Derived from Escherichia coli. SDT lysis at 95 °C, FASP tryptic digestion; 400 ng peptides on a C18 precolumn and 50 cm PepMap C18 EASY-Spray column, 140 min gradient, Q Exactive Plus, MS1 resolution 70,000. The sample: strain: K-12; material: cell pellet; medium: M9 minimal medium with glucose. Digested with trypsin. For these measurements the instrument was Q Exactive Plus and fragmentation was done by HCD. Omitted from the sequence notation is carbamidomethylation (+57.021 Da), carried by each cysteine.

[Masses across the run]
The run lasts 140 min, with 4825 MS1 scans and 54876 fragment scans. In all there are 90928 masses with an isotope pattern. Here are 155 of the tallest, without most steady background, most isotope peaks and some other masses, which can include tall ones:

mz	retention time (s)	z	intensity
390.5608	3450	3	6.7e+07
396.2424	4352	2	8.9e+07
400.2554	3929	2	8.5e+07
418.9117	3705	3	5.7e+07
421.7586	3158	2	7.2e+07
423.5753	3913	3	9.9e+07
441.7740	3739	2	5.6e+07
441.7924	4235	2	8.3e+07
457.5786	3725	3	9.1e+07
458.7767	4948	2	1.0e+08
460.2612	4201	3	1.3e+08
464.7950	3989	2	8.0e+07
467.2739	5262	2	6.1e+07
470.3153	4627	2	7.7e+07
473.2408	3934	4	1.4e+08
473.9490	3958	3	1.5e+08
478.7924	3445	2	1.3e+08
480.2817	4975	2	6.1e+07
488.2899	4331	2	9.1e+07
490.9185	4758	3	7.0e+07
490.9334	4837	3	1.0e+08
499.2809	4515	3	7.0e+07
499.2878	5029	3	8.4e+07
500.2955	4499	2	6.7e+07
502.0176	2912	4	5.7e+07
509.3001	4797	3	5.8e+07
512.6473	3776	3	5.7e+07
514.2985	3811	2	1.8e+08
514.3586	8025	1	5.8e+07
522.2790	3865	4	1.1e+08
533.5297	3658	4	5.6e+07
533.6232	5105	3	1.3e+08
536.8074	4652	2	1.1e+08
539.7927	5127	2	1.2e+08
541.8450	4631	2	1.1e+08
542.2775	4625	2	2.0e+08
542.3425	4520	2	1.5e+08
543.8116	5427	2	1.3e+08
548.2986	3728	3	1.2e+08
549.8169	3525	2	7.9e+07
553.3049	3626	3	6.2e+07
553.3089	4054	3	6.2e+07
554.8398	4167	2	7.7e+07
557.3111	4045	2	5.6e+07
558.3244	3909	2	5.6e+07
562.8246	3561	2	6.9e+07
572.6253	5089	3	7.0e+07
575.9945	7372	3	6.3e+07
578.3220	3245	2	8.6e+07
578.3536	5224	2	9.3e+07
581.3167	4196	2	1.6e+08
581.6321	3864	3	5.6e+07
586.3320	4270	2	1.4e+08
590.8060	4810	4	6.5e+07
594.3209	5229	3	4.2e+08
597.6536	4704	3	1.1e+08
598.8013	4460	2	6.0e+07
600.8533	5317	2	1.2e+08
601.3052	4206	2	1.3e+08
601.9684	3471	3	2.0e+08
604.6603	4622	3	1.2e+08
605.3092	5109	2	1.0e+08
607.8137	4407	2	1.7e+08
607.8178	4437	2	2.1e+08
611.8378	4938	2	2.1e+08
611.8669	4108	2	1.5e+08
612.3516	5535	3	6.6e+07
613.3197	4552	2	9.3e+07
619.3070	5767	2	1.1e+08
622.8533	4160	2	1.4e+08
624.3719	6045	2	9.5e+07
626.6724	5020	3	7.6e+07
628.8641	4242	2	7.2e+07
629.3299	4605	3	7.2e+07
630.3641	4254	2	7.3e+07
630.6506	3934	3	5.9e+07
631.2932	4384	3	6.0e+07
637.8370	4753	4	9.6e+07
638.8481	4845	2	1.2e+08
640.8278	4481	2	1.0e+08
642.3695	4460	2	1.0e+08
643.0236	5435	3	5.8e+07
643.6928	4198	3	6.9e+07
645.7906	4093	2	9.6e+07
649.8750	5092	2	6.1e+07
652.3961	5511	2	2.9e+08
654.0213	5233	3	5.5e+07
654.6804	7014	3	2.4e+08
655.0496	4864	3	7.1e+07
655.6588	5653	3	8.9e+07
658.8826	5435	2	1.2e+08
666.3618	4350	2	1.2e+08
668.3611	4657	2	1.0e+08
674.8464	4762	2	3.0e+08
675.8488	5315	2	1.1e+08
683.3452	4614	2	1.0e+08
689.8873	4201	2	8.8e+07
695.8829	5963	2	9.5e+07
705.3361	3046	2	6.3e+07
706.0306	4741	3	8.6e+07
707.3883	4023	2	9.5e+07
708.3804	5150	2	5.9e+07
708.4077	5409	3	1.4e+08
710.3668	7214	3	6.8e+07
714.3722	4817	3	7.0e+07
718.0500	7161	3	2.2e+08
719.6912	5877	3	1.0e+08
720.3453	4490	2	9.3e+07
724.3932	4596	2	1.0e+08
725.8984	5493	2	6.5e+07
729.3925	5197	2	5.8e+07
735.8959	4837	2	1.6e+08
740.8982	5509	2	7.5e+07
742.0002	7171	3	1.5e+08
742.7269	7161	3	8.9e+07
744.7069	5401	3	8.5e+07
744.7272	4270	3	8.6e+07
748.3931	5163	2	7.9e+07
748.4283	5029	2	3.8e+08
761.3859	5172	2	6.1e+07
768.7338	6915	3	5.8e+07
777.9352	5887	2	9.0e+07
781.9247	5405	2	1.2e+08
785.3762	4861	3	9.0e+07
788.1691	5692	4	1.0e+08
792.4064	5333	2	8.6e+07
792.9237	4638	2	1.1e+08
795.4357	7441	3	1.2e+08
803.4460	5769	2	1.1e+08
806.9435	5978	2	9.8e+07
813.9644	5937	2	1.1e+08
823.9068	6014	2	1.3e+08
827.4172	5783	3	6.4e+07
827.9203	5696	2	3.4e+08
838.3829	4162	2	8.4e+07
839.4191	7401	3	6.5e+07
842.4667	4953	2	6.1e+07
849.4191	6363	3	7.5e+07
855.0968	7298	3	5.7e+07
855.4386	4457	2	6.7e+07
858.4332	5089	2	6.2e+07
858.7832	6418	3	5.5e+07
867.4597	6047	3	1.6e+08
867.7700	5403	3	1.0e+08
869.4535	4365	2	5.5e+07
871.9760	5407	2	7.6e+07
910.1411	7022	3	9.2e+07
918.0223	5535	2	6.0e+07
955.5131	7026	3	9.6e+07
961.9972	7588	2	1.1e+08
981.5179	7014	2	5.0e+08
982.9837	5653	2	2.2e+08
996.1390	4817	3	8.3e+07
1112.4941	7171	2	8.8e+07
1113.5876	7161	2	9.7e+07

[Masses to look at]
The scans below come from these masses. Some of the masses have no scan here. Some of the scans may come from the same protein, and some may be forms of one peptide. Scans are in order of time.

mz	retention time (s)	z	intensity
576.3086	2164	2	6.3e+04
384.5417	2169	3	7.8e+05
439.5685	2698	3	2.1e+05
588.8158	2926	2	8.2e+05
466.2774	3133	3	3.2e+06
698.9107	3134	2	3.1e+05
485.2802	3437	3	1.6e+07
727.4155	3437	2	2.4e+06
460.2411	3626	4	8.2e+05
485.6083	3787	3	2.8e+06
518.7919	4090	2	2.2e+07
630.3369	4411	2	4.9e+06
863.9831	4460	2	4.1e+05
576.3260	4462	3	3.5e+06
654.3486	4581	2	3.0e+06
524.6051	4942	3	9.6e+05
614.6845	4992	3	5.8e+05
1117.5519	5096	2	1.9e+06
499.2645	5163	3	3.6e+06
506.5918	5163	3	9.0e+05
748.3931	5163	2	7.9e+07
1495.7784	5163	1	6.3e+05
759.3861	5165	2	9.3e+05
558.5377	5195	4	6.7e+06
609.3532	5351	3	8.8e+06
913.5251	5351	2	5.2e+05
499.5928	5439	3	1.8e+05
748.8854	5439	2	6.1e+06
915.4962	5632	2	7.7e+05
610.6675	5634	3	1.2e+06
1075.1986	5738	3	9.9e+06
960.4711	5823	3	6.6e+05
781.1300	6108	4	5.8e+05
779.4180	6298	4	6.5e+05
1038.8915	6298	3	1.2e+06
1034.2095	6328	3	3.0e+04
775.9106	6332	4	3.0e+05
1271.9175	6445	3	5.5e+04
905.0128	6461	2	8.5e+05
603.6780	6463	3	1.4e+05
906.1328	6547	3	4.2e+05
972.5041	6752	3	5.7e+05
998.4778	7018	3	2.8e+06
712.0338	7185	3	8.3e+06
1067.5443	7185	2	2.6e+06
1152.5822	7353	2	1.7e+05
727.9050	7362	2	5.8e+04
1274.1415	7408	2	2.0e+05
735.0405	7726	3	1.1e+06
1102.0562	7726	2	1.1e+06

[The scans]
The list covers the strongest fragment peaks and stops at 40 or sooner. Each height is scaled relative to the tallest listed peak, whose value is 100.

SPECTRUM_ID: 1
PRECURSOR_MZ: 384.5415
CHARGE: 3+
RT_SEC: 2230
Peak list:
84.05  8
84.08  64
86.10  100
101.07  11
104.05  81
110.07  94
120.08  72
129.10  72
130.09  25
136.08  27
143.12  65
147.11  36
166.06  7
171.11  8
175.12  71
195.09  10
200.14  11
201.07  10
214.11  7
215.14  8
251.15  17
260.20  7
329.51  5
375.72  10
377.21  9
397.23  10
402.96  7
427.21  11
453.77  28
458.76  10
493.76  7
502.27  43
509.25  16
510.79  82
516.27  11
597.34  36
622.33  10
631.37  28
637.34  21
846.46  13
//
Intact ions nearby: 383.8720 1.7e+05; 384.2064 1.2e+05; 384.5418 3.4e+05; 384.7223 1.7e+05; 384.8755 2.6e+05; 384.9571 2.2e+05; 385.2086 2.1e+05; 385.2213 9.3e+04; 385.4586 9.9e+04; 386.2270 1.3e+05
Suggested sequence: MNIRPLHDR
How sure: very strong
From: Co-chaperonin GroES (groES, P0A6G1)
What each peak is: 86.10 L/I immonium, 104.05 M immonium, 110.07 H immonium, 175.12 y1, 214.11 y3^2, 251.15 internal LH, 397.23 y6^2, 427.21 y3, 453.77 y7^2, 502.27 y8-NH3^2, 510.79 y8^2, 637.34 y5

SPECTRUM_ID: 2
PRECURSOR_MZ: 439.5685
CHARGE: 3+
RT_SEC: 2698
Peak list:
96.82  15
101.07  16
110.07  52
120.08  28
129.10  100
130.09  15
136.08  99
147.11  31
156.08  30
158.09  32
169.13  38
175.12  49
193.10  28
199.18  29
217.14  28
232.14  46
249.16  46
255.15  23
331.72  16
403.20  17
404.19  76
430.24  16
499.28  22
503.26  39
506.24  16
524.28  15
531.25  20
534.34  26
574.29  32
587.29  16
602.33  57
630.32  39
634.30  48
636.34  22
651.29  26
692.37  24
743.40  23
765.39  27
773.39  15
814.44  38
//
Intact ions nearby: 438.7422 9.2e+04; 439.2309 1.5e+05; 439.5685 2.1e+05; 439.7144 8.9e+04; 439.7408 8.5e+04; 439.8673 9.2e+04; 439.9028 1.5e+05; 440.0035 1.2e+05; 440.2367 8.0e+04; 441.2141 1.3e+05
Suggested sequence: STRGEVLAVGN(+0.98)GR
How sure: very strong
From: Co-chaperonin GroES (groES, P0A6G1)
What each peak is: 158.09 y1-NH3, 175.12 y1, 193.10 b4-NH3^2, 232.14 y2, 404.19 y4, 503.26 y5, 531.25 b5, 574.29 y6, 602.33 a6, 630.32 b6, 743.40 b7, 814.44 b8

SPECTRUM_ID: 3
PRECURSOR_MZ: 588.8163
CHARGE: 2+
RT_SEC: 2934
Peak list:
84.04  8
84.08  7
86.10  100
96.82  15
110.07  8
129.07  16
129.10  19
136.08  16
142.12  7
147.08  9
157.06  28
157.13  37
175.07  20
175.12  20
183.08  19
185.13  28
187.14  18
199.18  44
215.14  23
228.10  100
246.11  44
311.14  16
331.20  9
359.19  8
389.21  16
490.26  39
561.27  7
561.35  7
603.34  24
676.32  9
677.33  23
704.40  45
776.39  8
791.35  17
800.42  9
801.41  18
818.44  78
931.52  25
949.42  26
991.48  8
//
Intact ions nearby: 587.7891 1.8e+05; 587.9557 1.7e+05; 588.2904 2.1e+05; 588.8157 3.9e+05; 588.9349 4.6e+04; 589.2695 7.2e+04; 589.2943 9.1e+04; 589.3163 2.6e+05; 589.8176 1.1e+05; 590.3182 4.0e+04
Suggested sequence: SSALNTLTNQK
How sure: very strong
From: Probable GTP-binding protein EngB (engB, Q8X8H0)
What each peak is: 84.04 Q-NH3 immonium, 84.08 K-NH3 immonium, 86.10 L/I immonium, 129.10 y1-H2O, 147.08 a2, 157.06 b2-H2O, 157.13 internal AL-CO, 175.07 b2, 185.13 internal AL, 187.14 internal TL-CO, 215.14 internal TL, 228.10 b3-H2O, 246.11 b3, 331.20 a4, 359.19 b4, 389.21 y3, 490.26 y4, 603.34 y5, 704.40 y6, 800.42 y7-H2O, 801.41 y7-NH3, 818.44 y7, 931.52 y8

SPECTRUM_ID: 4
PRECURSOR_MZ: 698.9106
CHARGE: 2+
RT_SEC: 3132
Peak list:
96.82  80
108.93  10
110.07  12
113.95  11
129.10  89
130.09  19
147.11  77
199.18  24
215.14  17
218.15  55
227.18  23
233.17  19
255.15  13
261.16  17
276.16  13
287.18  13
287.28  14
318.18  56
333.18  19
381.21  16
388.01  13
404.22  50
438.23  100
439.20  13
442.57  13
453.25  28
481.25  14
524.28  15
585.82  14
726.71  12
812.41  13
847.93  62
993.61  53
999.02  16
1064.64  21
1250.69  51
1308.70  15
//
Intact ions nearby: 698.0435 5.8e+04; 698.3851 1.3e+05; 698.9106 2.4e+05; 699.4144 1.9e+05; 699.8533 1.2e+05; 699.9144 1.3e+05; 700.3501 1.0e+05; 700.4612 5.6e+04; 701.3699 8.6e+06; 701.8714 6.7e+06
Suggested sequence: ILLTRPAVEAGEK
How sure: strong
From: PhoH-like protein (ybeZ, P0A9K5)
What each peak is: 129.10 y1-H2O, 130.09 y1-NH3, 147.11 y1, 199.18 a2, 227.18 b2, 276.16 y2, 333.18 y3, 404.22 y4, 585.82 y11^2, 993.61 b9, 1064.64 b10, 1250.69 b12

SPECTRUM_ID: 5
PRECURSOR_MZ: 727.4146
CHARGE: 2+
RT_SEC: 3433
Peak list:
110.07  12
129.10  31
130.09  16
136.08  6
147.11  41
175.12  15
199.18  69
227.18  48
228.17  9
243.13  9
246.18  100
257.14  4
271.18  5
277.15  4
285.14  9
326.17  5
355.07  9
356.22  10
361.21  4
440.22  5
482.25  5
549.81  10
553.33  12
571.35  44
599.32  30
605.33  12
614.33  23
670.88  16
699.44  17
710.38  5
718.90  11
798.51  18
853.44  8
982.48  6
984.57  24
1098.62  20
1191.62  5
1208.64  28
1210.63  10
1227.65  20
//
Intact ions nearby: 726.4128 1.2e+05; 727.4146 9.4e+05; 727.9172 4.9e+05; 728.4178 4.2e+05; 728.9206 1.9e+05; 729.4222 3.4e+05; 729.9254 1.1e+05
Suggested sequence: ILENGEVKPLDVK
How sure: very strong
From: Co-chaperonin GroES (groES, P0A6G1)
What each peak is: 129.10 y1-H2O, 130.09 y1-NH3, 147.11 y1, 199.18 a2, 227.18 b2, 228.17 y2-H2O, 243.13 internal LE, 246.18 y2, 326.17 internal PLD, 356.22 b3, 361.21 y3, 549.81 y10^2, 553.33 y5-H2O, 571.35 y5, 605.33 y11-H2O^2, 614.33 y11^2, 670.88 y12^2, 699.44 y6, 718.90 precursor-NH3^2, 798.51 y7, 984.57 y9, 1098.62 y10, 1191.62 b11-NH3, 1208.64 b11, 1210.63 y11-NH3, 1227.65 y11

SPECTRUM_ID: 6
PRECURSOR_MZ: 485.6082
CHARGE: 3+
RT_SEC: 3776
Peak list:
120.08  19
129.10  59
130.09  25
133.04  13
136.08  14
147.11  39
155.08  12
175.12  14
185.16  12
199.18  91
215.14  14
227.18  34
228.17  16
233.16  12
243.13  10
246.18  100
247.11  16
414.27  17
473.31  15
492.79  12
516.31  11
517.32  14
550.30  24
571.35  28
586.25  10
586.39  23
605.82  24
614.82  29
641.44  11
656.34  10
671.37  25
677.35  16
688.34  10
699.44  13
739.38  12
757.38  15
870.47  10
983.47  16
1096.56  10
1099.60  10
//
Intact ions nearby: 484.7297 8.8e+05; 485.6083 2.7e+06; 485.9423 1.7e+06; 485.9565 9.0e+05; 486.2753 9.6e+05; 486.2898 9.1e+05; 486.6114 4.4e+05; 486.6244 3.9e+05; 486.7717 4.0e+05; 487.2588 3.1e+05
Relative to scan 5, this peptide measures about 0.99 Da heavier. The peaks in common include that scan's b2, y1, y2, y5 and y6. Moved by the same mass, divided by the ion's charge: that scan's y10 to 1099.60, y10^2 to 550.30, y11^2 to 614.82, y12^2 to 671.37.
Suggested sequence: ILEN(+0.98)GEVKPLDVK
How sure: very strong
From: Co-chaperonin GroES (groES, P0A6G1)
What each peak is: 129.10 y1-H2O, 130.09 y1-NH3, 147.11 y1, 199.18 a2, 215.14 internal LE-CO, 227.18 b2, 228.17 y2-H2O, 243.13 internal LE, 246.18 y2, 492.79 y9^2, 550.30 y10^2, 571.35 y5, 605.82 y11-H2O^2, 614.82 y11^2, 671.37 y12^2, 699.44 y6, 1099.60 y10

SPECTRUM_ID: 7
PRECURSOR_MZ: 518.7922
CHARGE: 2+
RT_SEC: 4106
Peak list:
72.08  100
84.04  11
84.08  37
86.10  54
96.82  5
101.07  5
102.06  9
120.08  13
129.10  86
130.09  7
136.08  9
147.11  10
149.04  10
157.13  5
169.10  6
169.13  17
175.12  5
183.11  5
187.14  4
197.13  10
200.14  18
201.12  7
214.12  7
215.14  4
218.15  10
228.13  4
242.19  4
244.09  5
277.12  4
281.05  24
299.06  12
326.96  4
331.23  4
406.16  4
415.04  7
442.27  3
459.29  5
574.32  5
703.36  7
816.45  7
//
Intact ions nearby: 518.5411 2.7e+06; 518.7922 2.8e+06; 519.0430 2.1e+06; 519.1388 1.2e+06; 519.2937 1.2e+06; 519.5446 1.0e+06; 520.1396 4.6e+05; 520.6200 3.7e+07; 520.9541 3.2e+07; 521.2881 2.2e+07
Suggested sequence: KASYQQLAK
How sure: very strong
From: Probable chaperone-like protein YdbL (ydbL, P76076)
What each peak is: 84.04 Q-NH3 immonium, 84.08 K-NH3 immonium, 86.10 L/I immonium, 101.07 Q immonium, 129.10 y1-H2O, 130.09 y1-NH3, 136.08 Y immonium, 147.11 y1, 183.11 b2-NH3, 200.14 b2, 201.12 y2-NH3, 218.15 y2, 331.23 y3, 459.29 y4

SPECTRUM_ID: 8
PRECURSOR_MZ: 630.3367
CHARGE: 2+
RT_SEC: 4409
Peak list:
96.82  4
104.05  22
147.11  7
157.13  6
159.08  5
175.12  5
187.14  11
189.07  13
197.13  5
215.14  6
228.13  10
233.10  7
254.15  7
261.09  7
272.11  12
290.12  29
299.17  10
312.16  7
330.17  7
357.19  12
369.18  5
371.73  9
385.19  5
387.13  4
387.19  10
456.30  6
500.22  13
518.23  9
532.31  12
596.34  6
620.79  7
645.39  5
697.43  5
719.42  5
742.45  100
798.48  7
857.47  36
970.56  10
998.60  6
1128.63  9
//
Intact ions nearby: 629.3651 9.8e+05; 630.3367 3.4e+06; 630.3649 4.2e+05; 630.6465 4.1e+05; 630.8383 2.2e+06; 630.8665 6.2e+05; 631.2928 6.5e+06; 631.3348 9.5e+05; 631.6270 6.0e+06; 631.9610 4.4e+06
Suggested sequence: MGTLDPLGTNIK
How sure: very strong
From: High-affinity zinc uptake system protein ZnuA (znuA, P39172)
What each peak is: 104.05 M immonium, 147.11 y1, 159.08 internal GT, 187.14 internal TL-CO, 189.07 b2, 197.13 internal TL-H2O, 215.14 internal TL, 228.13 internal NI, 272.11 b3-H2O, 290.12 b3, 312.16 internal TLD-H2O, 330.17 internal TLD, 371.73 y7^2, 385.19 b4-H2O, 387.19 internal GTLD, 500.22 b5-H2O, 518.23 b5, 532.31 y5, 596.34 internal PLGTNI, 645.39 y6, 742.45 y7, 857.47 y8, 970.56 y9, 1128.63 y11

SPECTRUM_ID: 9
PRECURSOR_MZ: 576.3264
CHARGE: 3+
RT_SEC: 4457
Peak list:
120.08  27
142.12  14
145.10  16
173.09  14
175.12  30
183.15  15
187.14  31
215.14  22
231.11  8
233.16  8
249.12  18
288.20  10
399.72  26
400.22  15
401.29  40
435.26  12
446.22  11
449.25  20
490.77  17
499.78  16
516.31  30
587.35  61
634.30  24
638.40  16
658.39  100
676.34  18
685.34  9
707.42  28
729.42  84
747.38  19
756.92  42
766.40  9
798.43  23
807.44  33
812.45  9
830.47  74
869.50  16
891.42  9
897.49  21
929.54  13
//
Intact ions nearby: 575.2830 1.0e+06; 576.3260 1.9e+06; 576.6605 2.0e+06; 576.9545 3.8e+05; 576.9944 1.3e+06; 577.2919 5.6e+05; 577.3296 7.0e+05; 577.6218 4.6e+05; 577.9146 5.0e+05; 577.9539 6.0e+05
Suggested sequence: LTGRPICVTAAADILR
How sure: very strong
From: PhoH-like protein (ybeZ, P0A9K5)
What each peak is: 145.10 internal TA-CO, 173.09 internal TA, 175.12 y1, 187.14 a2, 215.14 b2, 288.20 y2, 399.72 b7^2, 401.29 y3, 449.25 b8^2, 490.77 b9-H2O^2, 499.78 b9^2, 516.31 y4, 587.35 y5, 638.40 b6, 658.39 y6, 729.42 y7, 756.92 y14^2, 798.43 b7, 807.44 y15^2, 830.47 y8, 869.50 a8, 897.49 b8, 929.54 y9

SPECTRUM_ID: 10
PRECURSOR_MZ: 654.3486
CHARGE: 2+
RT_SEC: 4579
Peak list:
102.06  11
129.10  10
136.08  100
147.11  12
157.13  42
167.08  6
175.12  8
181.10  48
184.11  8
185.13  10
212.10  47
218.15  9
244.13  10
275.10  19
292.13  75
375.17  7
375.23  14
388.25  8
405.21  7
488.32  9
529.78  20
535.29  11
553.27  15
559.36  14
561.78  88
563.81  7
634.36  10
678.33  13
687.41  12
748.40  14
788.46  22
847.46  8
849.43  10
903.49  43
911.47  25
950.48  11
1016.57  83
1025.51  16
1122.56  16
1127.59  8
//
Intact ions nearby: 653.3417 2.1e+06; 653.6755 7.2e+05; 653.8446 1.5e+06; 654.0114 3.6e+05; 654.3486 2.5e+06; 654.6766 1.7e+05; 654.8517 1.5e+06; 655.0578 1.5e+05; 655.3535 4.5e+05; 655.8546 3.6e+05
Suggested sequence: YQLDTQALSLR
How sure: very strong
From: Co-chaperone protein HscB (hscB, P0A6M1)
What each peak is: 136.08 Y immonium, 157.13 internal AL-CO, 175.12 y1, 185.13 internal AL, 275.10 b2-NH3, 292.13 b2, 375.23 y3, 405.21 b3, 488.32 y4, 559.36 y5, 563.81 y10-H2O^2, 687.41 y6, 788.46 y7, 903.49 y8, 1016.57 y9

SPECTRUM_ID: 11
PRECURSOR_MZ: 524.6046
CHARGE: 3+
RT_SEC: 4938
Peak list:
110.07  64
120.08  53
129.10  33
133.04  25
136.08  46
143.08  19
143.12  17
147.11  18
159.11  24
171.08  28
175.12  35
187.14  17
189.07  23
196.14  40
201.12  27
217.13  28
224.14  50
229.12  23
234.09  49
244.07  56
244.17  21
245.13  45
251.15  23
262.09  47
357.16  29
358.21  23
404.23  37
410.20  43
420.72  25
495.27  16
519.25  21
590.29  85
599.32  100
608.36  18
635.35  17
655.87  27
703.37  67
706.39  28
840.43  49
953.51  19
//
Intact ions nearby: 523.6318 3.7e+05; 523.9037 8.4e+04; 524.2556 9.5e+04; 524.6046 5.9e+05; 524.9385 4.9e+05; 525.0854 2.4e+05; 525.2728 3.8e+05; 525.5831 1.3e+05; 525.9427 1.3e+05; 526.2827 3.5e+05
Suggested sequence: CTLPFLHIADATGR
How sure: very strong
From: L-aspartate/glutamate-specific racemase (ygeA, A0A0H3JGH6)
What each peak is: 110.07 H immonium, 120.08 F immonium, 133.04 a1, 175.12 y1, 217.13 internal PF-CO, 234.09 a2, 244.07 b2-H2O, 245.13 internal PF, 251.15 internal LH, 262.09 b2, 357.16 b3-H2O, 358.21 internal LPF, 404.23 y4, 420.72 y8^2, 495.27 internal PFLH, 519.25 y5, 590.29 y6, 599.32 y11^2, 608.36 internal PFLHI, 655.87 y12^2, 703.37 y7, 706.39 y13^2, 840.43 y8, 953.51 y9

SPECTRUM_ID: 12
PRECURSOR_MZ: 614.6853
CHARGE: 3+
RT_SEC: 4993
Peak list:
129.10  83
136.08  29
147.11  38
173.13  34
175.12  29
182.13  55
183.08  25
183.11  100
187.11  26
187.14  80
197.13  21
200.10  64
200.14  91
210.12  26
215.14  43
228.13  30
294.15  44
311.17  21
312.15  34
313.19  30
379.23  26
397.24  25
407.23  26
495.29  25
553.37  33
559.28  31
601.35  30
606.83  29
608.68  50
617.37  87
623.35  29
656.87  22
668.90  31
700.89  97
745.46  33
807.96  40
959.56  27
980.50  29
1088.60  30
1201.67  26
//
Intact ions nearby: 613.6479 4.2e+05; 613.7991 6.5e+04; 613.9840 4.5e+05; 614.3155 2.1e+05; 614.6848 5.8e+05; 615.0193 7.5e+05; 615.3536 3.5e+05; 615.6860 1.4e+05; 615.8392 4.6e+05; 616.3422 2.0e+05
Suggested sequence: QVTIAQLEDVKPLLM(+15.99)K
How sure: very strong
From: High-affinity zinc uptake system protein ZnuA (znuA, P39172)
What each peak is: 129.10 y1-H2O, 147.11 y1, 187.14 internal TI-CO, 197.13 internal TI-H2O, 200.10 internal AQ, 200.14 a2, 210.12 b2-H2O, 215.14 internal TI, 228.13 b2, 294.15 y2, 311.17 b3-H2O, 312.15 b3-NH3, 313.19 internal IAQ, 407.23 y3, 495.29 b5-H2O, 553.37 y5-CH4SO, 601.35 y10^2, 608.68 precursor-H2O^3, 617.37 y5, 623.35 b6-H2O, 656.87 y11-NH3^2, 668.90 y12-CH4SO^2, 700.89 y12^2, 745.46 y6, 807.96 y14^2, 959.56 y8, 980.50 b9-H2O, 1088.60 y9

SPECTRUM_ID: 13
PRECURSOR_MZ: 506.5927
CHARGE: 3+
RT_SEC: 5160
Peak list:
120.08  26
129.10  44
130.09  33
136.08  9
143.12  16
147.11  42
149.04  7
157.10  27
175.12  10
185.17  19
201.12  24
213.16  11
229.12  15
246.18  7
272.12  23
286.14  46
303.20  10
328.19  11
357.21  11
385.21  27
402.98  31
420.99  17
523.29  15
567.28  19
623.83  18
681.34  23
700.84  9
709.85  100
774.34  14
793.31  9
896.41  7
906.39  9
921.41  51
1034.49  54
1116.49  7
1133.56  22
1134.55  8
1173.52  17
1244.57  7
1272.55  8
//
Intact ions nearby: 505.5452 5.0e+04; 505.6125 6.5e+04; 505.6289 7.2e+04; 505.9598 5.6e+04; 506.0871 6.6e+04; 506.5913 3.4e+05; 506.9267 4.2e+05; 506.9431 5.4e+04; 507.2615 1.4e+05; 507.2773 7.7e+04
Suggested sequence: VGDIVIFNDGYGVK with a sodium ion in place of a proton (+21.982 Da) (unlocalised)
How sure: strong
From: Co-chaperonin GroES (groES, P0A6G1)
What each peak is: 120.08 F immonium, 129.10 a2, 130.09 y1-NH3, 136.08 Y immonium, 147.11 y1, 157.10 b2, 185.17 internal IV-CO, 201.12 internal DI-CO, 213.16 internal IV, 229.12 internal DI, 246.18 y2, 272.12 b3, 286.14 internal GDI, 303.20 y3, 328.19 internal DIV, 357.21 a4, 385.21 b4, 523.29 y5, 567.28 y10^2, 623.83 y11^2, 681.34 y12^2, 709.85 y13^2, 774.34 y7, 921.41 y8, 1034.49 y9, 1133.56 y10

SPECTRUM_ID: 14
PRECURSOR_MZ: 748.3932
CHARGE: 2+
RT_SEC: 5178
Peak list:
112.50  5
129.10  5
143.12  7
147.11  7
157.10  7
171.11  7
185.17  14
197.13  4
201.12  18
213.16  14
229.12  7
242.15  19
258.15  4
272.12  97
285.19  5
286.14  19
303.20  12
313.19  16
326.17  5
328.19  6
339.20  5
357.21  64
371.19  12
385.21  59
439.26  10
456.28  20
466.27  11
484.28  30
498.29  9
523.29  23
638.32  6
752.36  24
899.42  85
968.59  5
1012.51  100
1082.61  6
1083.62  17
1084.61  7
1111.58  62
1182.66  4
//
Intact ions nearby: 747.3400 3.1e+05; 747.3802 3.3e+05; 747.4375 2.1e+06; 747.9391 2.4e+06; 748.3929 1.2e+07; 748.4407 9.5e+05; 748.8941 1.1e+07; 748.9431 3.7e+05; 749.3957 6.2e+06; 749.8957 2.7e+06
Against scan 13, the neutral mass is about 21.98 Da lighter. The peaks in common include scan 13's b2, b3, b4, y1, y3 and y5. Shifted by that mass: that scan's y7 to 752.36, y8 to 899.42, y9 to 1012.51, y10 to 1111.58.
Suggested sequence: VGDIVIFNDGYGVK
How sure: very strong
From: Co-chaperonin GroES (groES, P0A6G1)
What each peak is: 129.10 a2, 147.11 y1, 157.10 b2, 185.17 internal IV-CO, 201.12 internal DI-CO, 213.16 internal IV, 229.12 internal DI, 272.12 b3, 285.19 y3-H2O, 286.14 internal GDI, 303.20 y3, 328.19 internal DIV, 357.21 a4, 385.21 b4, 456.28 a5, 466.27 y4, 484.28 b5, 523.29 y5, 638.32 y6, 752.36 y7, 899.42 y8, 1012.51 y9, 1111.58 y10

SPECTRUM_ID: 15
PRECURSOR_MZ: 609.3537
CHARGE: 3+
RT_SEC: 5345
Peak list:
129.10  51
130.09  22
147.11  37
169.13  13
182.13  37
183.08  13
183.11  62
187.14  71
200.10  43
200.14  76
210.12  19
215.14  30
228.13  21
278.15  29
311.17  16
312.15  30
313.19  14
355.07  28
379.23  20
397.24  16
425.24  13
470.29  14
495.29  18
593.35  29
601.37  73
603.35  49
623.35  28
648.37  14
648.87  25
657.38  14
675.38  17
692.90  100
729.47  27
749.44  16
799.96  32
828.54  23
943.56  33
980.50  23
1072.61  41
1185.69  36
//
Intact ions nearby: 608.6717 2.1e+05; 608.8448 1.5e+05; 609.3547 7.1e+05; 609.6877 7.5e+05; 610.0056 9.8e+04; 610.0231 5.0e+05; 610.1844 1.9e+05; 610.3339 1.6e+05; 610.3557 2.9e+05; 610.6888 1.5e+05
Compared with scan 12, this peptide measures about 15.99 Da lighter. Recurring here: that scan's b2 and y1. Shifted by that mass: that scan's y2 to 278.15, y5 to 601.37, y6 to 729.47, y8 to 943.56, y9 to 1072.61.
Suggested sequence: QVTIAQLEDVKPLLMK
How sure: very strong
From: High-affinity zinc uptake system protein ZnuA (znuA, P39172)
What each peak is: 129.10 y1-H2O, 130.09 y1-NH3, 147.11 y1, 187.14 internal TI-CO, 200.10 internal AQ, 200.14 a2, 210.12 b2-H2O, 215.14 internal TI, 228.13 b2, 278.15 y2, 311.17 b3-H2O, 312.15 b3-NH3, 313.19 internal IAQ, 425.24 b4-NH3, 495.29 b5-H2O, 593.35 y10^2, 601.37 y5, 603.35 precursor-H2O^3, 623.35 b6-H2O, 648.37 y11-H2O^2, 648.87 y11-NH3^2, 657.38 y11^2, 692.90 y12^2, 729.47 y6, 749.44 y13^2, 799.96 y14^2, 828.54 y7, 943.56 y8, 980.50 b9-H2O, 1072.61 y9, 1185.69 y10

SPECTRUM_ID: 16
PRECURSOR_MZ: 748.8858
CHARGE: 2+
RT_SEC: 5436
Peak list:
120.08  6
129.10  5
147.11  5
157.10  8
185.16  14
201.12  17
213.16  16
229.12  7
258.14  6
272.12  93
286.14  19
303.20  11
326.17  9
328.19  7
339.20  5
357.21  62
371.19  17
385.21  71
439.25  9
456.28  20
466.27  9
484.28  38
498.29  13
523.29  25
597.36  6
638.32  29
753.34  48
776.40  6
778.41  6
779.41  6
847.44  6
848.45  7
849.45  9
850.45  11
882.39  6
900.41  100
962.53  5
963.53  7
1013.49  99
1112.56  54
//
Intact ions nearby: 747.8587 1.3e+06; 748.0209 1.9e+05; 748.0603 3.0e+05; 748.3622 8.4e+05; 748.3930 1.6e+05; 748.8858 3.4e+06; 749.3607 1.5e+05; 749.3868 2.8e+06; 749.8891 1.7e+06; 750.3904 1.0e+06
Compared with scan 14, this peptide measures about 0.99 Da heavier. Shared peaks include that scan's b3, b4, b5, y1, y3, y4, y5 and y6. Shifted by that mass: that scan's y7 to 753.34, y8 to 900.41, y9 to 1013.49, y10 to 1112.56.
Suggested sequence: VGDIVIFN(+0.98)DGYGVK
How sure: very strong
From: Co-chaperonin GroES (groES, P0A6G1)
What each peak is: 120.08 F immonium, 129.10 a2, 147.11 y1, 157.10 b2, 185.16 internal IV-CO, 201.12 internal DI-CO, 213.16 internal IV, 229.12 internal DI, 272.12 b3, 286.14 internal GDI, 303.20 y3, 328.19 internal DIV, 357.21 a4, 385.21 b4, 456.28 a5, 466.27 y4, 484.28 b5, 523.29 y5, 597.36 b6, 638.32 y6, 753.34 y7, 900.41 y8, 1013.49 y9, 1112.56 y10

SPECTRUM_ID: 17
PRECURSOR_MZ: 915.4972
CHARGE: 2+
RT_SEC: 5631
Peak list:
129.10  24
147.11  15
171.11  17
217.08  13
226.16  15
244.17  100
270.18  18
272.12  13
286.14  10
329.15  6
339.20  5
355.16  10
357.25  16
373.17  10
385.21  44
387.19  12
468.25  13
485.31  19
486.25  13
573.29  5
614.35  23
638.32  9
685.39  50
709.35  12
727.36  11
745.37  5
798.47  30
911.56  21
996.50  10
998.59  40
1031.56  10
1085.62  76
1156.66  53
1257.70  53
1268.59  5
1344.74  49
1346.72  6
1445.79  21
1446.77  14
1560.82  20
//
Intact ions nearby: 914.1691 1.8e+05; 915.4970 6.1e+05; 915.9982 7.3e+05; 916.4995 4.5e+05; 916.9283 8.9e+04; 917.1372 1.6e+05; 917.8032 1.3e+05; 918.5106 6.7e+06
Suggested sequence: LGVDTSTASSLLAEQLPK
How sure: very strong
From: Uncharacterized protein YidB (yidB, P09996)
What each peak is: 129.10 y1-H2O, 147.11 y1, 171.11 b2, 217.08 internal DT, 226.16 y2-H2O, 244.17 y2, 270.18 b3, 272.12 internal GVD, 329.15 internal AEQ, 339.20 internal QLP, 357.25 y3, 373.17 internal GVDT, 385.21 b4, 468.25 b5-H2O, 485.31 y4, 486.25 b5, 573.29 b6, 614.35 y5, 685.39 y6, 727.36 b8-H2O, 745.37 b8, 798.47 y7, 911.56 y8, 998.59 y9, 1085.62 y10, 1156.66 y11, 1257.70 y12, 1344.74 y13, 1445.79 y14, 1560.82 y15

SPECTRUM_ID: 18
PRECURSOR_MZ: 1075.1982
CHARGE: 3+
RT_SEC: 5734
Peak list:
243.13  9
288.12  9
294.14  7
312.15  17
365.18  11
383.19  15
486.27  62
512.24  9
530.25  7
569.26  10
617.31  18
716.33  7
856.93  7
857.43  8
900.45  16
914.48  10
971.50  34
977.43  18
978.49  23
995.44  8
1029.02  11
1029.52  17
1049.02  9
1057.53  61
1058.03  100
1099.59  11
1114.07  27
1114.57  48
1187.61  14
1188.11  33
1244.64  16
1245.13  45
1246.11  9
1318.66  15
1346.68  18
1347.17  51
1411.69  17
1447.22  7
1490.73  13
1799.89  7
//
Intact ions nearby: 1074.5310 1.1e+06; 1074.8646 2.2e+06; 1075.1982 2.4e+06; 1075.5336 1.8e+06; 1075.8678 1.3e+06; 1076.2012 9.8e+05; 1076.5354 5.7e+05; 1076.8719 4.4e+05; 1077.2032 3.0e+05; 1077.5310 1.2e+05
Suggested sequence: no confident match

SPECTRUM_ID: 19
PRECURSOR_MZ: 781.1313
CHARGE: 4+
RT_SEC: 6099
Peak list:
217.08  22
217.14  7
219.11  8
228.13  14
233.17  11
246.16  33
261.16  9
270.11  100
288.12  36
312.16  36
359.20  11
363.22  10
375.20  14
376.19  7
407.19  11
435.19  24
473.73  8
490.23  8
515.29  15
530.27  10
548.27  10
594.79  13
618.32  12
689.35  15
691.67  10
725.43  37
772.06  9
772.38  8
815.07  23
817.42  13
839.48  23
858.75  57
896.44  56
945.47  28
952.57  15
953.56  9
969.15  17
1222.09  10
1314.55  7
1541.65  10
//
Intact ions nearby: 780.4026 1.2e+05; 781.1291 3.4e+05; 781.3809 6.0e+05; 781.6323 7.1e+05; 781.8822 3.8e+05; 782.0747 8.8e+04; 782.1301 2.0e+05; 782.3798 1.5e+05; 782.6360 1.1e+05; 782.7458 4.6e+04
Suggested sequence: DTAFLMEQLELREELDEIEQAKDEAR
How sure: very strong
From: Co-chaperone protein HscB (hscB, P0A6M1)
What each peak is: 217.08 b2, 219.11 internal AF, 233.17 internal FL-CO, 246.16 y2, 261.16 internal FL, 270.11 b3-H2O, 288.12 b3, 375.20 y3, 407.19 a4, 435.19 b4, 473.73 y8^2, 490.23 y4, 530.27 y9^2, 548.27 b5, 594.79 y10^2, 618.32 y5, 689.35 y6, 691.67 y17^3, 772.06 y19^3, 815.07 y20^3, 817.42 y7, 858.75 y21^3, 896.44 y22^3, 945.47 y23^3, 969.15 y24^3, 1222.09 y20^2

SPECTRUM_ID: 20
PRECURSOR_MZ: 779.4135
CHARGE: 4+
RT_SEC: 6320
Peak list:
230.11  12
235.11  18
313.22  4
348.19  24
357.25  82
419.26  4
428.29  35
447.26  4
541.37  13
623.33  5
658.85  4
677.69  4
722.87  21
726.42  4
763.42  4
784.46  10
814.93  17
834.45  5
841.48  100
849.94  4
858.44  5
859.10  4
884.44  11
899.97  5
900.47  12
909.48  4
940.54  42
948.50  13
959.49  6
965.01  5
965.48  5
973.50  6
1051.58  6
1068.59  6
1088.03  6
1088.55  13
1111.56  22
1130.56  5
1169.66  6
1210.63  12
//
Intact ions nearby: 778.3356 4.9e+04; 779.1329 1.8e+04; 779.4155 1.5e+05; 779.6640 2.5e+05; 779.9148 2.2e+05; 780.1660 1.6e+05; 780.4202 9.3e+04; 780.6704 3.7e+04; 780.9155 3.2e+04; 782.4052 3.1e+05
Suggested sequence: AKLDANLKDFEAQLASTETQVGNELAPLK
How sure: very strong
From: High-affinity zinc uptake system protein ZnuA (znuA, P39172)
What each peak is: 230.11 internal TQ, 313.22 b3, 357.25 y3, 428.29 y4, 541.37 y5, 623.33 b11^2, 658.85 b12^2, 722.87 b13^2, 726.42 b7, 784.46 y7, 814.93 b15^2, 841.48 y8, 849.94 b16-NH3^2, 858.44 b16^2, 899.97 y17^2, 900.47 b17-NH3^2, 940.54 y9, 973.50 b18^2, 1051.58 y10-NH3, 1068.59 y10, 1088.03 b20^2, 1169.66 y11

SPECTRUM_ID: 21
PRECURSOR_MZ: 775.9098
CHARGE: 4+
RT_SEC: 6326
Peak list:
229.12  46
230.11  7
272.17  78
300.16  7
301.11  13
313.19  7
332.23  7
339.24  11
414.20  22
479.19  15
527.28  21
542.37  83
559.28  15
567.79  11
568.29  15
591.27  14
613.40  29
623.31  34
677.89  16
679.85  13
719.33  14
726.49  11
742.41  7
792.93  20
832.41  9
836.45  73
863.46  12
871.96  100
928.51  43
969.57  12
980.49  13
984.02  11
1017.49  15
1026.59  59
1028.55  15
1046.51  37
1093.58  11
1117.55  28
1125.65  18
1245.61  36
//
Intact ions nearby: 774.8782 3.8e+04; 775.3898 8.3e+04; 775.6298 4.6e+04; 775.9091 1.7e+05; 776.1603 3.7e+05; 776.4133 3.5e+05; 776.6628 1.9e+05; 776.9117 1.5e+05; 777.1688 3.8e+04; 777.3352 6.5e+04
Suggested sequence: LDANLKDFEAQLASTETQVGNELAPLKGK
How sure: very strong
From: High-affinity zinc uptake system protein ZnuA (znuA, P39172)
What each peak is: 229.12 b2, 230.11 internal TQ, 300.16 b3, 301.11 internal DAN, 313.19 internal AQL, 332.23 y3, 339.24 internal PLK, 414.20 b4, 527.28 b5, 542.37 y5, 559.28 b10^2, 613.40 y6, 623.31 b11^2, 677.89 y13^2, 679.85 b12^2, 726.49 y7, 742.41 y14^2, 792.93 y15^2, 836.45 y16^2, 863.46 y17-NH3^2, 871.96 y17^2, 928.51 y18^2, 969.57 y9, 984.02 y19-NH3^2, 1026.59 y10, 1046.51 b9, 1117.55 b10, 1125.65 y11, 1245.61 b11

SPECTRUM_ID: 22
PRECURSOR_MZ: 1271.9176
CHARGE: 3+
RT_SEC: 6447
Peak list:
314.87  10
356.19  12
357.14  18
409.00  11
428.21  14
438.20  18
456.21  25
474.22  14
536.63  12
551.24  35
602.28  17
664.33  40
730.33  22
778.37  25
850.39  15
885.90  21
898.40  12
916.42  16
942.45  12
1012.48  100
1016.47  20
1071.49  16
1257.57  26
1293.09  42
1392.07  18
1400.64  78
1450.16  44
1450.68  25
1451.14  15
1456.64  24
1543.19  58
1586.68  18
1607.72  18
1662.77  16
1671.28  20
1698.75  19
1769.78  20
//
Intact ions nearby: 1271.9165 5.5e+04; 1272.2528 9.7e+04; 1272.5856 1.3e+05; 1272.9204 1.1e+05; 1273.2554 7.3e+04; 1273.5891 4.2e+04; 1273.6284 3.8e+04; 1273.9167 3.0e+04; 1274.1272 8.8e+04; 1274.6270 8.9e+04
Suggested sequence: NGTTVQQWVSQAGAQDCVLALENESN(+0.98)PHNLGGMMR
How sure: weak
Also possible: NGTTVQQWVSQAGAQDCVLALEN(+0.98)ESNPHNLGGMMR, very weak
From: Uncharacterized tRNA/rRNA methyltransferase YfiF (yfiF, P0AGJ6), if the peptide is right
What each peak is under the best match: 356.19 internal VQQ, 357.14 b4-NH3, 456.21 b5-NH3, 551.24 y5, 664.33 y6, 778.37 y7, 850.39 y15^2, 885.90 y16^2, 898.40 b8-NH3, 942.45 y17^2, 1012.48 y9, 1257.57 y23^2, 1293.09 y24^2, 1400.64 y26^2, 1450.16 y27^2, 1543.19 y28^2, 1586.68 y14, 1662.77 y30-NH3^2, 1671.28 y30^2

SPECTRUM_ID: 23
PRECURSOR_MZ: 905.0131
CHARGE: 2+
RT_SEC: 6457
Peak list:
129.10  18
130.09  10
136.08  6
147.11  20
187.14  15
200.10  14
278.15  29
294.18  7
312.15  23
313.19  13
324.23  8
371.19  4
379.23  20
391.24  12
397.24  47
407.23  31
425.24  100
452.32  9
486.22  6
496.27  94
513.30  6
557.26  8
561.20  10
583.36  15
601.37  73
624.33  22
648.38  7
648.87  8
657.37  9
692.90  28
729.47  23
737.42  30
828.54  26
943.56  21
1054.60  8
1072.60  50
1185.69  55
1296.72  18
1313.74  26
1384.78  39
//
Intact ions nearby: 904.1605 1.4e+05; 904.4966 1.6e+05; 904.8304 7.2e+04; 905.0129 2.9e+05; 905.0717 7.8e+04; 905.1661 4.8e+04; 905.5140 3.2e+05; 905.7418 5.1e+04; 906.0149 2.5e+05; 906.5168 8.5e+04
Relative to scan 15, the neutral mass is about 17.03 Da lighter. Recurring here: that scan's y5, y6, y7, y8, y9, y10, y11^2 and y12^2.
Suggested sequence: (-17.03)-QVTIAQLEDVKPLLMK
How sure: very strong
From: High-affinity zinc uptake system protein ZnuA (znuA, P39172)
What each peak is: 129.10 y1-H2O, 130.09 y1-NH3, 147.11 y1, 200.10 internal AQ, 278.15 y2, 312.15 b3, 313.19 internal IAQ, 324.23 internal PLL, 371.19 internal QLE, 391.24 y3, 397.24 a4, 407.23 b4-H2O, 425.24 b4, 452.32 internal KPLL, 486.22 internal QLED, 496.27 b5, 601.37 y5, 624.33 b6, 648.38 y11-H2O^2, 648.87 y11-NH3^2, 657.37 y11^2, 692.90 y12^2, 729.47 y6, 737.42 b7, 828.54 y7, 943.56 y8, 1072.60 y9, 1185.69 y10, 1296.72 y11-NH3, 1313.74 y11, 1384.78 y12

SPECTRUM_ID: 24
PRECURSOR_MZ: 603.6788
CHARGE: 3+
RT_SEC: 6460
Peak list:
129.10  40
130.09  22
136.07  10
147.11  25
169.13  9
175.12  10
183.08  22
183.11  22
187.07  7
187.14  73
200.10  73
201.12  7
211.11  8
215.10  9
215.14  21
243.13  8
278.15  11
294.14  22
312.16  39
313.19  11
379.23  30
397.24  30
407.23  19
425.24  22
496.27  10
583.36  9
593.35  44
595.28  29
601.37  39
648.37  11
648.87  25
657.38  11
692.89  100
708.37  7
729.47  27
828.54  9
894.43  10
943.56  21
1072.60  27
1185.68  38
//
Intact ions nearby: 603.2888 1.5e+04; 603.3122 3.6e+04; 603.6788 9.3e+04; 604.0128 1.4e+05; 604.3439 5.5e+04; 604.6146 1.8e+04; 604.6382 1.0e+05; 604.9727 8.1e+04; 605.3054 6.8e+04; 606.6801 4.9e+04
Same neutral mass as scan 23, in a different charge state and at about the same time. The peaks in common include scan 23's y5, y6, y7, y8, y9, y10, y11^2 and y12^2.
Suggested sequence: (-17.03)-QVTIAQLEDVKPLLMK
How sure: very strong
From: High-affinity zinc uptake system protein ZnuA (znuA, P39172)
What each peak is: 129.10 y1-H2O, 130.09 y1-NH3, 147.11 y1, 183.11 a2, 187.14 internal TI-CO, 200.10 internal AQ, 201.12 internal VT, 211.11 b2, 215.10 internal DV, 215.14 internal TI, 243.13 internal LE, 278.15 y2, 294.14 b3-H2O, 312.16 b3, 313.19 internal IAQ, 397.24 a4, 407.23 b4-H2O, 425.24 b4, 496.27 b5, 593.35 y10^2, 601.37 y5, 648.37 y11-H2O^2, 648.87 y11-NH3^2, 657.38 y11^2, 692.89 y12^2, 729.47 y6, 828.54 y7, 943.56 y8, 1072.60 y9, 1185.68 y10

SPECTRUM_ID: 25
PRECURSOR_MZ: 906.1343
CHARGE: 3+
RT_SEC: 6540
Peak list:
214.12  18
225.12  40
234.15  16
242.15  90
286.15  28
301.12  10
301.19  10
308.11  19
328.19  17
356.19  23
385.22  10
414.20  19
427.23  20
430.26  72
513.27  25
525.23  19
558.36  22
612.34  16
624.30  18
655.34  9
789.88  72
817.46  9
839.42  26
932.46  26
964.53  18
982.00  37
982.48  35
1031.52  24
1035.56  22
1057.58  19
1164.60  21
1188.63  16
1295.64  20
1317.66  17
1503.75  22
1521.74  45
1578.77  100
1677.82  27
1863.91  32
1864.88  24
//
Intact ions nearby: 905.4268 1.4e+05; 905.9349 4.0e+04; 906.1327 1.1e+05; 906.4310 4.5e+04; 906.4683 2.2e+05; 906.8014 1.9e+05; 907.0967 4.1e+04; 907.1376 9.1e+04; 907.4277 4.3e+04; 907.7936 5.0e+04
Suggested sequence: LQNADLVVWVGPEMEAFMQKPVSK
How sure: very strong
From: High-affinity zinc uptake system protein ZnuA (znuA, P39172)
What each peak is: 225.12 b2-NH3, 234.15 y2, 242.15 b2, 286.15 internal VW, 301.12 internal NAD, 328.19 internal DLV, 356.19 b3, 385.22 internal VVW, 414.20 internal NADL, 427.23 b4, 430.26 y4, 525.23 b5-NH3, 558.36 y5, 655.34 b6, 789.88 y14^2, 817.46 y7, 839.42 y15^2, 932.46 y16^2, 964.53 y8, 982.00 y17^2, 1031.52 y18^2, 1035.56 y9, 1164.60 y10, 1295.64 y11, 1503.75 y13-H2O, 1521.74 y13, 1578.77 y14, 1677.82 y15, 1863.91 y16

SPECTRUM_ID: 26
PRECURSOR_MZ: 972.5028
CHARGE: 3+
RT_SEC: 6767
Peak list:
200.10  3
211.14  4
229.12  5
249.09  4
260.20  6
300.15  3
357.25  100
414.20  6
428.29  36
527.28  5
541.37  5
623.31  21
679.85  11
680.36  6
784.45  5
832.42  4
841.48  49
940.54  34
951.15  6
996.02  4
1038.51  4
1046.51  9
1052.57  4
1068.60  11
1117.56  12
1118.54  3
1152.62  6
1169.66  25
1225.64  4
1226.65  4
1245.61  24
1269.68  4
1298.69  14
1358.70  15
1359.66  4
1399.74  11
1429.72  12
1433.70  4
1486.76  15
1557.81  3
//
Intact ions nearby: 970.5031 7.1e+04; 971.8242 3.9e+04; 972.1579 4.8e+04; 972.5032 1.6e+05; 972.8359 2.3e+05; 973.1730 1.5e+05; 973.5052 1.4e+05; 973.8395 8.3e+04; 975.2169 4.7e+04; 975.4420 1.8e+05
Against scan 21, the neutral mass is about 185.12 Da lighter. Shared peaks include scan 21's b3, b4, b5, b9, b10, b11, b11^2 and b12^2. Shifted by that mass: scan 21's y5 to 357.25 (y3 here), y6 to 428.29 (y4 here), y7 to 541.37 (y5 here), y9 to 784.45 (y7 here), y10 to 841.48 (y8 here).
Suggested sequence: LDANLKDFEAQLASTETQVGNELAPLK
How sure: very strong
From: High-affinity zinc uptake system protein ZnuA (znuA, P39172)
What each peak is: 200.10 internal AQ, 211.14 internal PL, 229.12 b2, 260.20 y2, 300.15 b3, 357.25 y3, 414.20 b4, 428.29 y4, 527.28 b5, 541.37 y5, 623.31 b11^2, 679.85 b12^2, 784.45 y7, 841.48 y8, 940.54 y9, 1046.51 b9, 1068.60 y10, 1117.56 b10, 1152.62 y11-NH3, 1169.66 y11, 1245.61 b11, 1298.69 y12, 1358.70 b12, 1399.74 y13, 1429.72 b13, 1486.76 y14, 1557.81 y15

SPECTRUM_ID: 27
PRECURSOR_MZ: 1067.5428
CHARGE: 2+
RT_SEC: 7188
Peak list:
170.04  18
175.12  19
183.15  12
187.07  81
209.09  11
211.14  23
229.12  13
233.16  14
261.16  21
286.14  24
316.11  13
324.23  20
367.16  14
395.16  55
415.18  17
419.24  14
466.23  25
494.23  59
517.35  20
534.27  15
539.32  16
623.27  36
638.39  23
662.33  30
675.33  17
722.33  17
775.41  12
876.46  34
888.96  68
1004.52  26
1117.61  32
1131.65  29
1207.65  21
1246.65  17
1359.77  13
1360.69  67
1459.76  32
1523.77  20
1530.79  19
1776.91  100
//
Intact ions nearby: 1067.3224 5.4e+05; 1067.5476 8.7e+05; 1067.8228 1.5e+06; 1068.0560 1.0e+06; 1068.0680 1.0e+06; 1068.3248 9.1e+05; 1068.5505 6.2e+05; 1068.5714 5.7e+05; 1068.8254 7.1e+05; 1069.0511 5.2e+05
Suggested sequence: IFVDEAVNELQTIQDMLR
How sure: very strong
From: Ribosomal protein uL3 glutamine methyltransferase (prmB, P39199)
What each peak is: 175.12 y1, 233.16 a2, 261.16 b2, 316.11 internal DEA, 415.18 internal VDEA, 419.24 y3, 534.27 y4, 662.33 y5, 675.33 b6, 775.41 y6, 876.46 y7, 1004.52 y8, 1117.61 y9, 1246.65 y10, 1360.69 y11, 1459.76 y12, 1530.79 y13

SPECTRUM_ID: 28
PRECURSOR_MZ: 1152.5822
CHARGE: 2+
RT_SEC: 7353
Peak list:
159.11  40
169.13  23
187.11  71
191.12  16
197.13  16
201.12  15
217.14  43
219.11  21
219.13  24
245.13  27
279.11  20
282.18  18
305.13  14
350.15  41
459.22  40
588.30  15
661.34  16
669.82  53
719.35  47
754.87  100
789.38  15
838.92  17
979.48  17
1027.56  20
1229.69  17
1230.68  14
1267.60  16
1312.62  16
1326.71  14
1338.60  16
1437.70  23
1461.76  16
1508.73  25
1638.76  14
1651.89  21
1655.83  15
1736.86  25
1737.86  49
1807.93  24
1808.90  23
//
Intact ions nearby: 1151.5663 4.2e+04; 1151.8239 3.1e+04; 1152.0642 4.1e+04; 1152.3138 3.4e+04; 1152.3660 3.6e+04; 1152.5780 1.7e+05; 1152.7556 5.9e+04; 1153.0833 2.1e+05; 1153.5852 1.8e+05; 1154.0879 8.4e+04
Suggested sequence: SVLPVFDTAAIHAEDAVAFMLS
How sure: weak
From: L-aspartate/glutamate-specific racemase (ygeA, A0A0H3JGH6), if the peptide is right
What each peak is: 159.11 a2, 187.11 b2, 201.12 y2-H2O, 219.13 y2, 282.18 b3-H2O, 350.15 internal AFM, 459.22 internal PVFD, 1736.86 b17, 1737.86 b17 isotope, 1807.93 b18

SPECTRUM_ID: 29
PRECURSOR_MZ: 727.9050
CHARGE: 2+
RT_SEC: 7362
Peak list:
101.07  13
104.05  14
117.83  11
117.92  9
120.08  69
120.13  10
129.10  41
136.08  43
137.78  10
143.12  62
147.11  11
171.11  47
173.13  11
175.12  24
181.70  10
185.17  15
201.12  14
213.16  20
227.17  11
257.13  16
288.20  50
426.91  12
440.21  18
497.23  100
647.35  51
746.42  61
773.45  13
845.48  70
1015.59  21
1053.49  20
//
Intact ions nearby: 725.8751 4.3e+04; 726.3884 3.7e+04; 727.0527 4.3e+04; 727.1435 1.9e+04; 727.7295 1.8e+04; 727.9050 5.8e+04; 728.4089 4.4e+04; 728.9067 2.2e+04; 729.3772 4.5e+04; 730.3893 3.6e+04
Suggested sequence: (-17.03)-QSLQGLVVLMDIR
How sure: very strong
From: Probable GTP-binding protein EngB (engB, Q8X8H0)
What each peak is: 101.07 Q immonium, 104.05 M immonium, 143.12 internal GL-CO, 171.11 internal GL, 173.13 internal SL-CO, 175.12 y1, 185.17 internal LV-CO, 201.12 internal SL, 213.16 internal LV, 288.20 y2, 440.21 b4, 497.23 b5, 647.35 y5, 746.42 y6, 845.48 y7, 1015.59 y9

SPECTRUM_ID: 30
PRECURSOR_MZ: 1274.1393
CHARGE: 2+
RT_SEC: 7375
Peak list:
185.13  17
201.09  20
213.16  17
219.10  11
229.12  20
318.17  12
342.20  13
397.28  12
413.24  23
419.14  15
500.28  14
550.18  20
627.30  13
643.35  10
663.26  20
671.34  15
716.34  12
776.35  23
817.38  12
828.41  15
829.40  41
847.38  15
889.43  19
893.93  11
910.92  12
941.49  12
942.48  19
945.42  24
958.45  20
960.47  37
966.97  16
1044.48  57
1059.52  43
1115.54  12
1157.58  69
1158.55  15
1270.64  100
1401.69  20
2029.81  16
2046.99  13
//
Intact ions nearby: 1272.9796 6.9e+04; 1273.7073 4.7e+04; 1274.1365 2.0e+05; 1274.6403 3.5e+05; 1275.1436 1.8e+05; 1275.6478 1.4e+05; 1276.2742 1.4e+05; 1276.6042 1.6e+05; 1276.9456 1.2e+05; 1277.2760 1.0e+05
Suggested sequence: SEKIDNEEVLIMSESDILAIVEA
How sure: strong
From: Co-chaperonin GroES (groES, P0A6G1)
What each peak is: 185.13 internal LA, 201.09 y2-H2O, 213.16 internal VL, 219.10 y2, 229.12 internal ID, 318.17 y3, 342.20 internal EVL, 397.28 internal LAIV, 413.24 y4-H2O, 419.14 internal SESD, 945.42 b8, 958.45 b17-NH3^2, 966.97 b17^2, 1044.48 b9, 1115.54 b20^2, 1157.58 b10, 1270.64 b11, 1401.69 b12

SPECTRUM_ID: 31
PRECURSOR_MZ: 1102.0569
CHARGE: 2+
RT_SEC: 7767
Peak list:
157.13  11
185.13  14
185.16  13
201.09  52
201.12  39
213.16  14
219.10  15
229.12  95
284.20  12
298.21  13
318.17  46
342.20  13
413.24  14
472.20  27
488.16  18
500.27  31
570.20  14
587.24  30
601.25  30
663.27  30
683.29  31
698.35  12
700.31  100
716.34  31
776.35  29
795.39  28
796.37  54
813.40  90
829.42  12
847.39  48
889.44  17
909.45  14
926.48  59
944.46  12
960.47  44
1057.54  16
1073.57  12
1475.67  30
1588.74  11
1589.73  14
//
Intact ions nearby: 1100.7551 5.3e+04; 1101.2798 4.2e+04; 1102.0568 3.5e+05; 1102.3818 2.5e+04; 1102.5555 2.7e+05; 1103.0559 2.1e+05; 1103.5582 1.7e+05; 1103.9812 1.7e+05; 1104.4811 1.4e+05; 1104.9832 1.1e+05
Against scan 30, this peptide measures about 344.16 Da lighter. The peaks in common include scan 30's y2 and y3. Shifted by that mass: that scan's b8 to 601.25 (b5 here), b9 to 700.31 (b6 here), b11 to 926.48 (b8 here), b12 to 1057.54 (b9 here).
Suggested sequence: IDNEEVLIMSESDILAIVEA
How sure: very strong
From: Co-chaperonin GroES (groES, P0A6G1)
What each peak is: 157.13 internal LA-CO, 185.13 internal LA, 185.16 internal VL-CO, 201.09 y2-H2O, 201.12 a2, 213.16 internal VL, 219.10 y2, 229.12 b2, 284.20 internal AIV, 298.21 internal ILA, 318.17 y3, 342.20 internal EVL, 413.24 y4-H2O, 472.20 b4, 488.16 internal DNEE, 601.25 b5, 683.29 b6-NH3, 700.31 b6, 795.39 b7-H2O, 796.37 b7-NH3, 813.40 b7, 909.45 b8-NH3, 926.48 b8, 1057.54 b9, 1475.67 b13, 1588.74 b14, 1589.73 b14 isotope

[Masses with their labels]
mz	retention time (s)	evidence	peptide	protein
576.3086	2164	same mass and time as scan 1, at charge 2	MNIRPLHDR	groES
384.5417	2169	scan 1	MNIRPLHDR	groES
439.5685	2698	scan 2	STRGEVLAVGN(+0.98)GR	groES
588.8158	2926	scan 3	SSALNTLTNQK	engB
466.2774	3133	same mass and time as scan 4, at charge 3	ILLTRPAVEAGEK	ybeZ
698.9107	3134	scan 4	ILLTRPAVEAGEK	ybeZ
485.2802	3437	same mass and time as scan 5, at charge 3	ILENGEVKPLDVK	groES
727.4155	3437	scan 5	ILENGEVKPLDVK	groES
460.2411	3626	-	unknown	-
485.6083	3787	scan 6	ILEN(+0.98)GEVKPLDVK	groES
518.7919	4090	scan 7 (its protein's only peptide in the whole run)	KASYQQLAK	ydbL (rests on one peptide)
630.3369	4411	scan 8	MGTLDPLGTNIK	znuA
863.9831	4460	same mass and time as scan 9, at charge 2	LTGRPICVTAAADILR	ybeZ
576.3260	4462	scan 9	LTGRPICVTAAADILR	ybeZ
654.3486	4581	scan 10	YQLDTQALSLR	hscB
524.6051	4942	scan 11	CTLPFLHIADATGR	ygeA
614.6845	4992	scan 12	QVTIAQLEDVKPLLM(+15.99)K	znuA
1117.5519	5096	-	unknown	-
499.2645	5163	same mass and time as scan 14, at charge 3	VGDIVIFNDGYGVK	groES
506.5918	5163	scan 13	VGDIVIFNDGYGVK with a sodium ion in place of a proton (+21.982 Da); the site is not settled	groES
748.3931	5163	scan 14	VGDIVIFNDGYGVK	groES
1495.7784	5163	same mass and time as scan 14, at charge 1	VGDIVIFNDGYGVK	groES
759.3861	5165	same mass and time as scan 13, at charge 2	VGDIVIFNDGYGVK with a sodium ion in place of a proton (+21.982 Da); the site is not settled	groES
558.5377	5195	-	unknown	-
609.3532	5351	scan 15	QVTIAQLEDVKPLLMK	znuA
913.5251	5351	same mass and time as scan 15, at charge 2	QVTIAQLEDVKPLLMK	znuA
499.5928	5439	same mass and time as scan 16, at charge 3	VGDIVIFN(+0.98)DGYGVK	groES
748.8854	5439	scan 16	VGDIVIFN(+0.98)DGYGVK	groES
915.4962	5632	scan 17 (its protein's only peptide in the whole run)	LGVDTSTASSLLAEQLPK	yidB (rests on one peptide)
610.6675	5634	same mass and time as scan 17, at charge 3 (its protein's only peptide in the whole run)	LGVDTSTASSLLAEQLPK	yidB (rests on one peptide)
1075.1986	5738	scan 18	unknown	-
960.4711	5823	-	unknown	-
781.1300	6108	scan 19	DTAFLMEQLELREELDEIEQAKDEAR	hscB
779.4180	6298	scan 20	AKLDANLKDFEAQLASTETQVGNELAPLK	znuA
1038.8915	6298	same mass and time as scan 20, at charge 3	AKLDANLKDFEAQLASTETQVGNELAPLK	znuA
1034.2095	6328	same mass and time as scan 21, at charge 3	LDANLKDFEAQLASTETQVGNELAPLKGK	znuA
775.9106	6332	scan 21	LDANLKDFEAQLASTETQVGNELAPLKGK	znuA
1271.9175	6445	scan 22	NGTTVQQWVSQAGAQDCVLALENESN(+0.98)PHNLGGMMR (only a guess)	yfiF, if the peptide is right
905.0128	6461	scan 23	(-17.03)-QVTIAQLEDVKPLLMK	znuA
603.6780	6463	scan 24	(-17.03)-QVTIAQLEDVKPLLMK	znuA
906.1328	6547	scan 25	LQNADLVVWVGPEMEAFMQKPVSK	znuA
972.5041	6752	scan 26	LDANLKDFEAQLASTETQVGNELAPLK	znuA
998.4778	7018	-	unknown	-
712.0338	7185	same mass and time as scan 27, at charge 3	IFVDEAVNELQTIQDMLR	prmB
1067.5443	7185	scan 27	IFVDEAVNELQTIQDMLR	prmB
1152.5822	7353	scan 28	SVLPVFDTAAIHAEDAVAFMLS (uncertain)	ygeA, if the peptide is right
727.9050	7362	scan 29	(-17.03)-QSLQGLVVLMDIR	engB
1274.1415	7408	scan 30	SEKIDNEEVLIMSESDILAIVEA	groES
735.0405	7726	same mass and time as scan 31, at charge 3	IDNEEVLIMSESDILAIVEA	groES
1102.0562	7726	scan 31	IDNEEVLIMSESDILAIVEA	groES

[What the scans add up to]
- Scans 1, 2, 5, 6, 13, 14, 16, 30 and 31: 6 peptides of Co-chaperonin GroES (groES, P0A6G1). These scans cover residues 1-9 and 35-97 of its 97 residues.
- Scans 3 and 29: 2 peptides of Probable GTP-binding protein EngB (engB, Q8X8H0). These scans cover residues 40-50 and 107-119 of its 210 residues.
- Scans 4 and 9: 2 peptides of PhoH-like protein (ybeZ, P0A9K5). These scans cover residues 49-64 and 168-180 of its 346 residues.
- Scans 8, 12, 15, 20, 21, 23, 24, 25 and 26: 6 peptides of High-affinity zinc uptake system protein ZnuA (znuA, P39172). These scans cover residues 72-95, 101-116, 171-201 and 275-286 of its 310 residues.
- Scans 10 and 19: 2 peptides of Co-chaperone protein HscB (hscB, P0A6M1). These scans cover residues 13-23 and 88-113 of its 171 residues.